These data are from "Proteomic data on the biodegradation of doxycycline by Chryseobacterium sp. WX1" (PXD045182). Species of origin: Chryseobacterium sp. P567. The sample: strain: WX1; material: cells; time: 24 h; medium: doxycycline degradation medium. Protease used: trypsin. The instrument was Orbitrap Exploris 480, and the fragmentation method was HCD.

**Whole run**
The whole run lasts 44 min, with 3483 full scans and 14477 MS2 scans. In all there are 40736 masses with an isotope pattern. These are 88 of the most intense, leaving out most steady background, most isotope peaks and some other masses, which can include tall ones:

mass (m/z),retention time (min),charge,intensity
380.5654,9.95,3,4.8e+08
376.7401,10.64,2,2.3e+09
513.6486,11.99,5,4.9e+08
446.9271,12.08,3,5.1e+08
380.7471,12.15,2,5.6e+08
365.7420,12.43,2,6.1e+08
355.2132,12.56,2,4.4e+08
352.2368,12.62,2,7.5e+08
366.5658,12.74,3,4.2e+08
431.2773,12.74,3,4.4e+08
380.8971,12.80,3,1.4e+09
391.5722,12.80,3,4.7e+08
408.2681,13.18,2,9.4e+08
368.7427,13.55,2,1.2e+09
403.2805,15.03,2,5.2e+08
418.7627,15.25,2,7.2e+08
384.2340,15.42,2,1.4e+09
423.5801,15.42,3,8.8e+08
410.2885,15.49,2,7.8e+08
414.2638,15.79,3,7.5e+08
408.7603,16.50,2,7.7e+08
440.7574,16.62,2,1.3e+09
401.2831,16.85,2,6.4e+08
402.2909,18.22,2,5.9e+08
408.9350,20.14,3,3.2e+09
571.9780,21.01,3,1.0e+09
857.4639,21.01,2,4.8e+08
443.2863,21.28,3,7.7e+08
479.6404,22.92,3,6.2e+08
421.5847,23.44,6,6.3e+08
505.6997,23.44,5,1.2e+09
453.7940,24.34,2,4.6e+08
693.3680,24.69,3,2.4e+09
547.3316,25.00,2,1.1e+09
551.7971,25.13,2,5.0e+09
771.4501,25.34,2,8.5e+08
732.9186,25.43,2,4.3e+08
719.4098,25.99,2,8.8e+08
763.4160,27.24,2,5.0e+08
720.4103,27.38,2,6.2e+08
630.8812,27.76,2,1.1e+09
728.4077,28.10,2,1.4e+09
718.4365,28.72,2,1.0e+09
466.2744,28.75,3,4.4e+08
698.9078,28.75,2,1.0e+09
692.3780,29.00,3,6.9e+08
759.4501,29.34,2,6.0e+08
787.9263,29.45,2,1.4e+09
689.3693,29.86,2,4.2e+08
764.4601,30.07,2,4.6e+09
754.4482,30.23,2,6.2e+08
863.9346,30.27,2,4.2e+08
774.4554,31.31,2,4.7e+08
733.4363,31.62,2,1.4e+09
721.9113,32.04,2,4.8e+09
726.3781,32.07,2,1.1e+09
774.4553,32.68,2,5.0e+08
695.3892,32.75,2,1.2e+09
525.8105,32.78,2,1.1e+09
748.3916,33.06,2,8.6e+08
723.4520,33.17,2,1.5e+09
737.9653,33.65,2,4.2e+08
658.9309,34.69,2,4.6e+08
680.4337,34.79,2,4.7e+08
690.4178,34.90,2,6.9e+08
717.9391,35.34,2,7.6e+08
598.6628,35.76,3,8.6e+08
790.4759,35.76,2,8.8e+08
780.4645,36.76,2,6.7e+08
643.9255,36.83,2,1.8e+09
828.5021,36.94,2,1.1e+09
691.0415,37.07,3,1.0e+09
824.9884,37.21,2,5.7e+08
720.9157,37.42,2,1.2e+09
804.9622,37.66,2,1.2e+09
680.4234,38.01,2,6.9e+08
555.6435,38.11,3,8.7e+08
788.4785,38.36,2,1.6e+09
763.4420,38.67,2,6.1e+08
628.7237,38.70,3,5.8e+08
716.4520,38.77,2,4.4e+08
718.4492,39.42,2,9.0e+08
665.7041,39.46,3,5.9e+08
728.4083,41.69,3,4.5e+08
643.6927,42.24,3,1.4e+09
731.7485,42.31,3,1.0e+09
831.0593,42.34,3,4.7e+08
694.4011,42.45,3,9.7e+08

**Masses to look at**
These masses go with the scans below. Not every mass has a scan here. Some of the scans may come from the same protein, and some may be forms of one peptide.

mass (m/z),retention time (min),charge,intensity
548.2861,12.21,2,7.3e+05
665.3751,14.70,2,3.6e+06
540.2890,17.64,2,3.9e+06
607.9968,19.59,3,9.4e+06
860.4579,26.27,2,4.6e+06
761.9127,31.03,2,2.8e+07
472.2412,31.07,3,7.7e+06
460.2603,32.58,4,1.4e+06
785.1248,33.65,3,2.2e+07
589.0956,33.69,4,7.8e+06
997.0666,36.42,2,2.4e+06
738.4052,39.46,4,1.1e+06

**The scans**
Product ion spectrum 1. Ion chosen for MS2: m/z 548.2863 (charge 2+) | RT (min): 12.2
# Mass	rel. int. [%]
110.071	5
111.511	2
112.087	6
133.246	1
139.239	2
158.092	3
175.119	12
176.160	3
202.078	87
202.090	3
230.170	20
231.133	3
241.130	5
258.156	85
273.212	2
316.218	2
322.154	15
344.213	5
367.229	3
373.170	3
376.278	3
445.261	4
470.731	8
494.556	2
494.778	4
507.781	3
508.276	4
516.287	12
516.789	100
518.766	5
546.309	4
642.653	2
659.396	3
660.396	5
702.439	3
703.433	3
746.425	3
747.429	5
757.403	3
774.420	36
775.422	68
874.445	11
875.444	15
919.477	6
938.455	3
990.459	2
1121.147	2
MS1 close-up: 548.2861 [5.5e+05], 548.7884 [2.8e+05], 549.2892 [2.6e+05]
Fragment assignments:
Imm-R-17	112.087
y1-17	158.092
y1	175.119
whole tag	230.170
y2-64	258.156
a1	316.218
y2	322.154
b1	344.213
b2	445.261
precursor-64^2	516.287
b3	546.309
b4	659.396
a5	746.425
b5	774.420
Peptide candidates:
1. (tmt)-NTTLDM(ox)R (confidence 0.99)
From: Cell surface protein SprA (sprA, A0A411DU86, Chryseobacterium indologenes)

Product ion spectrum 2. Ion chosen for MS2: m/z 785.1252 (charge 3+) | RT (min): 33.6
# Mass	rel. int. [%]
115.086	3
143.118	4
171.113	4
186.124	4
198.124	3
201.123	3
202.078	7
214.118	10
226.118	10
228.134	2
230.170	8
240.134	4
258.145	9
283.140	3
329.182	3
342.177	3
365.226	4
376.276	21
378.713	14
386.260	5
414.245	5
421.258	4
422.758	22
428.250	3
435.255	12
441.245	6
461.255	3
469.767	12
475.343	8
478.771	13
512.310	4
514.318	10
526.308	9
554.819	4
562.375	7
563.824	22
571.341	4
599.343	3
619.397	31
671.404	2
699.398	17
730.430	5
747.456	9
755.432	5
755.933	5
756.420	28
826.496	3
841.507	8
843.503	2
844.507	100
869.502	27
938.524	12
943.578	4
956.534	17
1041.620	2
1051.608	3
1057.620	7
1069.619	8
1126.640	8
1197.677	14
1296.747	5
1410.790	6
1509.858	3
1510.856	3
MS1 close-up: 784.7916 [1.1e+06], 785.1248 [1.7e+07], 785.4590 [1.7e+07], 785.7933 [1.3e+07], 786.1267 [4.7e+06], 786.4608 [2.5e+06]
Fragment assignments:
GI-28 internal	143.118
GI internal	171.113
VN-28 internal	186.124
PQ-28 internal	198.124
IS internal	201.123
VN internal	214.118
PQ internal	226.118
VQ internal	228.134
whole tag	230.170
GIS-18 internal	240.134
GIS internal	258.145
PQG internal	283.140
SLGA internal	329.182
GAVN internal	342.177
y5-18^2	365.226
y1	376.276
b2	386.260
y6-17^2	414.245
y6^2	422.758
y2	475.343
b3	514.318
y3	562.375
b4	571.341
y4	619.397
a5	671.404
b5	699.398
y5-17	730.430
y5	747.456
b6	756.420
y6-18	826.496
a7	841.507
y6	844.507
b7	869.502
b8-18	938.524
y7	943.578
b8	956.534
a9	1041.620
b9-18	1051.608
y8	1057.620
b9	1069.619
b10	1126.640
b11	1197.677
b12	1296.747
b13	1410.790
b14	1509.858
b14+i	1510.856
Peptide candidates:
1. (tmt)-GVQGQGISLGAVNVPQGSVK(tmt) (confidence 0.99)
From: Cell surface protein SprA (sprA, A0A411DU86, Chryseobacterium indologenes)

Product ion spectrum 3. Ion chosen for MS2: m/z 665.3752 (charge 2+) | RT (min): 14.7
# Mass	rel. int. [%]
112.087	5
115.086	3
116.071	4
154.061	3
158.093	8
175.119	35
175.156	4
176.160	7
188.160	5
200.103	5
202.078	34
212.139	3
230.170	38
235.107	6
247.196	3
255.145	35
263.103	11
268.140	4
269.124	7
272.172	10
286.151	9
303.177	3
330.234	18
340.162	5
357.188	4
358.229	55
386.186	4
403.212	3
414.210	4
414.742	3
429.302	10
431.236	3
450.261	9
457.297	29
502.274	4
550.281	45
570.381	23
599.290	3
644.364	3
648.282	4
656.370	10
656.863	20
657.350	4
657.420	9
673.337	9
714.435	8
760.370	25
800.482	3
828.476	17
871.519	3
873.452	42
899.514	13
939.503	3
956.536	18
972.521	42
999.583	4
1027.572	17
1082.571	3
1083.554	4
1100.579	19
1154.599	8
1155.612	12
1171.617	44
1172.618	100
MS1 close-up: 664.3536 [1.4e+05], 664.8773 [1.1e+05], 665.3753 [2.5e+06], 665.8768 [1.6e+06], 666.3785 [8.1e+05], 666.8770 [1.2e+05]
Fragment assignments:
Imm-R-17	112.087
y1-17	158.093
y1	175.119
AQ internal	200.103
whole tag	230.170
y2-17	286.151
y2	303.177
a1	330.234
y3-17	357.188
b1	358.229
y4-17	414.210
a2	429.302
y4	431.236
b2	457.297
y5	502.274
b3	570.381
y6-17	599.290
precursor-18^2	656.370
precursor-17^2	656.863
y7	673.337
b5	714.435
y8	760.370
a6	800.482
b6	828.476
a7	871.519
y9	873.452
b7	899.514
b8-17	939.503
b8	956.536
y10	972.521
a9	999.583
b9	1027.572
Peptide candidates:
1. (tmt)-QVLSGNAGAQR (confidence 0.99)
From: Cell surface protein SprA (sprA, A0A411DU86, Chryseobacterium indologenes)

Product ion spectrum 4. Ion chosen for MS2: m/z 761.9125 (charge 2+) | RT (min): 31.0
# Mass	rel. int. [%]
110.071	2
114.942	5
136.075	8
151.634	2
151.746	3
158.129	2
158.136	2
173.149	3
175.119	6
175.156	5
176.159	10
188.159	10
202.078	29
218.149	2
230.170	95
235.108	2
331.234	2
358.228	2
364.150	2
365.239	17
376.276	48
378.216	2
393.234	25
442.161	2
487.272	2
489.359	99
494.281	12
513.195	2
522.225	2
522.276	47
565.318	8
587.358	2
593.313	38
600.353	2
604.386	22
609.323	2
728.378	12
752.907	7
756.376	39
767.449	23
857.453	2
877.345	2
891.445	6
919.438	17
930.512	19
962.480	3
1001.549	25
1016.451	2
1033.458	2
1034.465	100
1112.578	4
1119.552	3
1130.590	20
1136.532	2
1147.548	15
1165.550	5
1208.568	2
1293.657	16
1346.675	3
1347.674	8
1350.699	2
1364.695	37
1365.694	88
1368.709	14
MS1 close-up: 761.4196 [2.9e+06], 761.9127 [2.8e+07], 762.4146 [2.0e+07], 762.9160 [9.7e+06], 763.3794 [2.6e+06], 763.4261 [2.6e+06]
Fragment assignments:
Imm-Y	136.075
whole tag	230.170
AY internal	235.108
EAY internal	364.150
a1	365.239
y1	376.276
b1	393.234
YYD internal	442.161
y2	489.359
a2	494.281
AYYD internal	513.195
b2	522.276
a3	565.318
y3-17	587.358
b3	593.313
y3	604.386
a4	728.378
precursor-18^2	752.907
b4	756.376
y4	767.449
a5	891.445
b5	919.438
y5	930.512
y6	1001.549
b6-18	1016.451
b6	1034.465
y7-18	1112.578
a7	1119.552
y7	1130.590
b7	1147.548
Peptide candidates:
1. (tmt)-YEAYYDIK(tmt) (confidence 0.99)
From: Cell surface protein SprA (sprA, A0A411DU86, Chryseobacterium indologenes)

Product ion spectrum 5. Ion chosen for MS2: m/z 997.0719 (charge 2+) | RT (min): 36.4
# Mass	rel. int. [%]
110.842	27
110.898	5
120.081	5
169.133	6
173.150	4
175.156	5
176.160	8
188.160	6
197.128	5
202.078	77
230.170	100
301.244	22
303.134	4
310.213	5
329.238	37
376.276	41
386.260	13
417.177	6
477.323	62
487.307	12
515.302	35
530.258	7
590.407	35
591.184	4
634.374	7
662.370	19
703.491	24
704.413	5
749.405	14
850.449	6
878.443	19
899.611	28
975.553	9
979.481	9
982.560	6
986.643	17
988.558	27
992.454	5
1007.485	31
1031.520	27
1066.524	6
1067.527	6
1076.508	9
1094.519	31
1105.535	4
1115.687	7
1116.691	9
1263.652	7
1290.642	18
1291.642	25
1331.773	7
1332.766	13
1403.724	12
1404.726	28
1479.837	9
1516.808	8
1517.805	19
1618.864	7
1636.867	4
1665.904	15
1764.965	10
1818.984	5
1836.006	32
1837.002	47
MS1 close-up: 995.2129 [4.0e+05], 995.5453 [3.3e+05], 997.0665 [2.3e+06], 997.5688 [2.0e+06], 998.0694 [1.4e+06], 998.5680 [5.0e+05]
Fragment assignments:
Imm-F	120.081
PV-28 internal	169.133
PV internal	197.128
whole tag	230.170
a1	301.244
PVL internal	310.213
b1	329.238
y1	376.276
b2	386.260
y2	477.323
a3	487.307
b3	515.302
y3	590.407
a4	634.374
b4	662.370
y4	703.491
b5	749.405
a6	850.449
b6	878.443
y6	899.611
y7	986.643
precursor-17^2	988.558
b7	1007.485
a8	1066.524
a8+i	1067.527
b8-18	1076.508
b8	1094.519
y8	1115.687
y8+i	1116.691
b10	1290.642
b10+i	1291.642
b11	1403.724
b12	1516.808
Peptide candidates:
1. (tmt)-VGEFSEESPVLITK(tmt) (confidence 0.90)
From: Cell surface protein SprA (sprA, A0A411DU86, Chryseobacterium indologenes)

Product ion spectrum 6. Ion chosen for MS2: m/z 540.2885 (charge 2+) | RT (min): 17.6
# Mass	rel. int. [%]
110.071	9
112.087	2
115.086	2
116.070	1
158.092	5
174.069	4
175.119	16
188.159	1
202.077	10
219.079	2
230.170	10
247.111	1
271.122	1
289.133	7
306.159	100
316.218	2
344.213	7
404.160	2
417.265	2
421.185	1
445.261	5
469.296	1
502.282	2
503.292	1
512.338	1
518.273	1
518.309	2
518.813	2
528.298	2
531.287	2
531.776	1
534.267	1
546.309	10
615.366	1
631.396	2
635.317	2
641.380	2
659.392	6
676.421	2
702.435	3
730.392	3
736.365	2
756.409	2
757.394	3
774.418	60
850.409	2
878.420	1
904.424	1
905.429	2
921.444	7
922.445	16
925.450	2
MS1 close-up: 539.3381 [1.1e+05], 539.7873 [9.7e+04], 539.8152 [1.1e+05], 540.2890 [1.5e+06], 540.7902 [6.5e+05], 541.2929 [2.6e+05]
Against scan 1, the neutral mass is about 16.00 Da lighter. Shared peaks include that scan's b1, b2, b3, b4, b5 and y1. Shifted by that mass: scan 1's y2 to 306.159.
Fragment assignments:
Imm-R-17	112.087
y1-17	158.092
y1	175.119
whole tag	230.170
y2-17	289.133
y2	306.159
a1	316.218
b1	344.213
y3-17	404.160
a2	417.265
y3	421.185
b2	445.261
a3	518.309
b3-18	528.298
precursor-18^2	531.287
precursor-17^2	531.776
y4	534.267
b3	546.309
a4	631.396
y5	635.317
b4-18	641.380
b4	659.392
y6	736.365
b5-18	756.409
b5-17	757.394
b5	774.418
Peptide candidates:
1. (tmt)-NTTLDMR (confidence 0.99)
From: Cell surface protein SprA (sprA, A0A411DU86, Chryseobacterium indologenes)

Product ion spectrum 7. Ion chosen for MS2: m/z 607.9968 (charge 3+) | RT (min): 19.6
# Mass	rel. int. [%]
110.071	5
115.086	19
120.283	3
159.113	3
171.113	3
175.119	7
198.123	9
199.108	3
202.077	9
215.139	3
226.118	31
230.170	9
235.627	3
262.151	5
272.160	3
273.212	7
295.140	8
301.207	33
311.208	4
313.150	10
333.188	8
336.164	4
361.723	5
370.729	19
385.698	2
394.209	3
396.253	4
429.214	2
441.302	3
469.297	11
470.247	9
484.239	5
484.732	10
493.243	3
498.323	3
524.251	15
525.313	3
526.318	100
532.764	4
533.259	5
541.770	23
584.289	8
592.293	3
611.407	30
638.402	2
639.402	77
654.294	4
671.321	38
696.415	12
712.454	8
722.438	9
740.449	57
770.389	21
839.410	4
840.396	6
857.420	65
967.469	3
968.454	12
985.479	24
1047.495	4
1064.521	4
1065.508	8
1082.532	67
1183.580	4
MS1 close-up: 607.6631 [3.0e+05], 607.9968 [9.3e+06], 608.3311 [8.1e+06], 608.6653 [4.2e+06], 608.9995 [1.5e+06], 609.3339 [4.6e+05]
Fragment assignments:
Imm-H	110.071
GI internal	171.113
y1	175.119
PQ-28 internal	198.123
TP internal	199.108
IT internal	215.139
PQ internal	226.118
whole tag	230.170
y4^2	235.627
y2	262.151
GIT internal	272.160
a1	273.212
PQS-18 internal	295.140
b1	301.207
PQS internal	313.150
y3	333.188
y6^2	336.164
y7^2	385.698
y8^2	429.214
a3	441.302
b3	469.297
y4	470.247
y9-18^2	484.239
y9-17^2	484.732
y9^2	493.243
a4	498.323
b4	526.318
y10-18^2	532.764
y10-17^2	533.259
y10^2	541.770
y5	584.289
y11^2	592.293
a5	611.407
b5	639.402
y6-17	654.294
y6	671.321
a6	712.454
b6-18	722.438
b6	740.449
y7	770.389
y8-18	839.410
y8-17	840.396
y8	857.420
y9-18	967.469
y9-17	968.454
y9	985.479
y10-18	1064.521
y10-17	1065.508
y10	1082.532
y11	1183.580
Peptide candidates:
1. (tmt)-APAGITPQSVSNHASR (confidence 0.99)
From: Cell surface protein SprA (sprA, A0A411DU86, Chryseobacterium indologenes)

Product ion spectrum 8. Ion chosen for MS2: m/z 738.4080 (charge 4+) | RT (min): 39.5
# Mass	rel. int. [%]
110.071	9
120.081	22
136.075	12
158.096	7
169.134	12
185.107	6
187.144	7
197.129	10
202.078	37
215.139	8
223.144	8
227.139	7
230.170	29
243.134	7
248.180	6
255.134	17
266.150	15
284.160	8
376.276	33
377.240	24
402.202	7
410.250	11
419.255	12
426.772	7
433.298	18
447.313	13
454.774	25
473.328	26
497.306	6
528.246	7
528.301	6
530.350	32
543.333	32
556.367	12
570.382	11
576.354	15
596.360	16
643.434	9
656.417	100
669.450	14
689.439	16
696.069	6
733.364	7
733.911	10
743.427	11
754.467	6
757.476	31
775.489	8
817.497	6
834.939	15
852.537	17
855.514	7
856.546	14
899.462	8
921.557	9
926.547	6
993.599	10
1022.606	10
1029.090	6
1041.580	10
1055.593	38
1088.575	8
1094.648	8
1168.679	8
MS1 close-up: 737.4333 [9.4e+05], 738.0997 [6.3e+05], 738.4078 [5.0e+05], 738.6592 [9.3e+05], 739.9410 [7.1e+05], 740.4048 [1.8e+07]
Fragment assignments:
Imm-H	110.071
PV-28 internal	169.134
TL-28 internal	187.144
PV internal	197.129
TL internal	215.139
whole tag	230.170
EI internal	243.134
PVS-18 internal	266.150
PVS internal	284.160
y1	376.276
y2	473.328
y7^2	497.306
y3	530.350
b3	543.333
y4	643.434
b4	656.417
y12^2	733.911
y5	757.476
y14^2	834.939
b6	852.537
y6	856.546
y15^2	899.462
b7-18	921.557
y7	993.599
b8-18	1022.606
b19-18^2	1088.575
y8	1094.648
Peptide candidates:
1. (tmt)-IAEIPVSTLESDGSEVTHVNLGPK(tmt) (confidence 0.99)
From: Phytase (EU348_20500, A0A411DSR7, Chryseobacterium indologenes)

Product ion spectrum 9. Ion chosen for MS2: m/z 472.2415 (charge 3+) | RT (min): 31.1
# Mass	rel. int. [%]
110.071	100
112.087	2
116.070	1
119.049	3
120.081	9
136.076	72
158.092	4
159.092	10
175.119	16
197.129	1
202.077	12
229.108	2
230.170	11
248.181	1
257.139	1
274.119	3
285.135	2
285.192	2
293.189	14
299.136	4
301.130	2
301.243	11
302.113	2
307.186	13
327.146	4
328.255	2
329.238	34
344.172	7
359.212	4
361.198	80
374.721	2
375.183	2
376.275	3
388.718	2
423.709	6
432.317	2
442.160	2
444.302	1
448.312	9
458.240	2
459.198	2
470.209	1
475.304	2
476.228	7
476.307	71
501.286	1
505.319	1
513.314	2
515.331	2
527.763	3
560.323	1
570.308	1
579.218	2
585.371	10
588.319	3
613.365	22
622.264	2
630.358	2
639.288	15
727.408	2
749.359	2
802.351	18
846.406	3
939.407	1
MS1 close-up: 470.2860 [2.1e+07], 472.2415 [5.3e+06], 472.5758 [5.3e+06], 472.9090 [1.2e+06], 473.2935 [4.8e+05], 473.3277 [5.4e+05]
Fragment assignments:
Imm-H	110.071
Imm-R-17	112.087
Imm-F	120.081
Imm-Y	136.076
y1-17	158.092
Imm-W	159.092
y1	175.119
whole tag	230.170
FH-28 internal	257.139
DW-28 internal	274.119
FH internal	285.135
HY internal	301.130
a1	301.243
DW internal	302.113
b3^2	307.186
b1	329.238
y2-17	344.172
y2	361.198
b4^2	388.718
YYD internal	442.160
a2	448.312
y3-17	459.198
y6^2	470.209
y3	476.228
b2	476.307
b6^2	527.763
HYYD internal	579.218
a3	585.371
b3	613.365
y4-17	622.264
y4	639.288
y5	802.351
y6	939.407
Peptide candidates:
1. (tmt)-VFHYYDWR (confidence 0.99)
From: Phytase (EU348_20500, A0A411DSR7, Chryseobacterium indologenes)

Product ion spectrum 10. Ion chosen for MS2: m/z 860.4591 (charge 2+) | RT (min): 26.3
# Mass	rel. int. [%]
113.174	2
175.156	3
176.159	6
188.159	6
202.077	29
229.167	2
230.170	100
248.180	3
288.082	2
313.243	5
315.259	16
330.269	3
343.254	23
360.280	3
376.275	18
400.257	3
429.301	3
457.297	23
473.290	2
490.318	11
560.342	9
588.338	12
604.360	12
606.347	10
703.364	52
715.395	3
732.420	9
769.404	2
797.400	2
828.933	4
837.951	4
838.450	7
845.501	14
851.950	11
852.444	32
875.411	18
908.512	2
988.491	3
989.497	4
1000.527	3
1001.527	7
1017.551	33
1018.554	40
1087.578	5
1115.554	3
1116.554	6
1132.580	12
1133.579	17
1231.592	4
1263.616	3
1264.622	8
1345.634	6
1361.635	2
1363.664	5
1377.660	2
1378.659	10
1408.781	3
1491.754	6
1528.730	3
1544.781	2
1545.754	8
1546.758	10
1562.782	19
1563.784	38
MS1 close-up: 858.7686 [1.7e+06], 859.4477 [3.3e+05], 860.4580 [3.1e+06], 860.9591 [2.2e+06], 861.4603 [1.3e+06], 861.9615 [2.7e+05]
Fragment assignments:
whole tag	230.170
N(deam)GD internal	288.082
a1	315.259
b1	343.254
y1	376.275
a2	429.301
b2	457.297
y2-17	473.290
y2	490.318
a3	560.342
b3	588.338
y3	604.360
b4	703.364
y4-17	715.395
y4	732.420
y5	845.501
precursor-17^2	851.950
b6	875.411
b7	988.491
y7-17	1000.527
y7	1017.551
y7+i	1018.554
y8-17	1115.554
b8	1116.554
y8	1132.580
y9	1263.616
y10	1377.660
Peptide candidates:
1. (tmt)-LNMN(deam)GDIQNNK(tmt) (confidence 0.99)
From: Cell surface protein SprA (sprA, A0A411DU86, Chryseobacterium indologenes)

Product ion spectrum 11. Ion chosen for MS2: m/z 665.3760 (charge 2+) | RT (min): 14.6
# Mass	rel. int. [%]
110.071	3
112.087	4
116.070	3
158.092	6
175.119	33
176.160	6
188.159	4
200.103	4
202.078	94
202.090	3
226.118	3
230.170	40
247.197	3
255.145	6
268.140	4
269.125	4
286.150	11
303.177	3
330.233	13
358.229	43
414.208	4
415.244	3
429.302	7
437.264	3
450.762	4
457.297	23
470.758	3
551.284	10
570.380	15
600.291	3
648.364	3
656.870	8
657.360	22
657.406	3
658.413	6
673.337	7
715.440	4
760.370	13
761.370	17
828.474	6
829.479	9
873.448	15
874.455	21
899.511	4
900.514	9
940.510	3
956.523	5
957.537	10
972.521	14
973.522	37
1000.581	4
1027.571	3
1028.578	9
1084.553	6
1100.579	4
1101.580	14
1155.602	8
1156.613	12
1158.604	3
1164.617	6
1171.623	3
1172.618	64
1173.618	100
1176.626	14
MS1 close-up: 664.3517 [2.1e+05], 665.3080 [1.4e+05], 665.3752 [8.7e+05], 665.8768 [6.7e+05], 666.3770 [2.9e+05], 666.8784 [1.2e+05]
The same precursor as scan 3 and at about the same time. Recurring here: that scan's b8, b9, y1, y2, y7, y8, y9 and y10.
Fragment assignments:
Imm-R-17	112.087
y1-17	158.092
y1	175.119
AGA internal	200.103
whole tag	230.170
y2-17	286.150
y2	303.177
a1	330.233
b1	358.229
y4-17	414.208
a2	429.302
b2	457.297
b3	570.380
b4	657.406
y7	673.337
y8	760.370
b6	828.474
y9	873.448
b7	899.511
b8	956.523
y10	972.521
b9	1027.571
Peptide candidates:
1. (tmt)-QVLSGNAGAQR (confidence 0.99)
From: Cell surface protein SprA (sprA, A0A411DU86, Chryseobacterium indologenes)

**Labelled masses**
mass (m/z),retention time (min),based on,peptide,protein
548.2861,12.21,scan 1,(tmt)-NTTLDM(ox)R,sprA
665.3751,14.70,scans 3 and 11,(tmt)-QVLSGNAGAQR,sprA
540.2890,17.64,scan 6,(tmt)-NTTLDMR,sprA
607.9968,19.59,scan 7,(tmt)-APAGITPQSVSNHASR,sprA
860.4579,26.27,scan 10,(tmt)-LNMN(deam)GDIQNNK(tmt),sprA
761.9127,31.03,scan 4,(tmt)-YEAYYDIK(tmt),sprA
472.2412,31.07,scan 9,(tmt)-VFHYYDWR,Phytase (A0A411DSR7)
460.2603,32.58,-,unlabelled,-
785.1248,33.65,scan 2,(tmt)-GVQGQGISLGAVNVPQGSVK(tmt),sprA
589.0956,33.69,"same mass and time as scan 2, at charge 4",(tmt)-GVQGQGISLGAVNVPQGSVK(tmt),sprA
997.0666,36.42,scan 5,(tmt)-VGEFSEESPVLITK(tmt),sprA
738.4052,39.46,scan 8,(tmt)-IAEIPVSTLESDGSEVTHVNLGPK(tmt),Phytase (A0A411DSR7)

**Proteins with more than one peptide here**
- Scans 1, 2, 3, 4, 5, 6, 7, 10 and 11: 7 peptides of Cell surface protein SprA (sprA, A0A411DU86, Chryseobacterium indologenes). These scans cover residues 28-35, 456-469, 541-551, 628-647, 864-879, 1267-1277 and 1300-1306 of its 2347 residues.
- Scans 8 and 9: 2 peptides of Phytase (EU348_20500, A0A411DSR7, Chryseobacterium indologenes). These scans cover residues 292-315 and 329-336 of its 350 residues.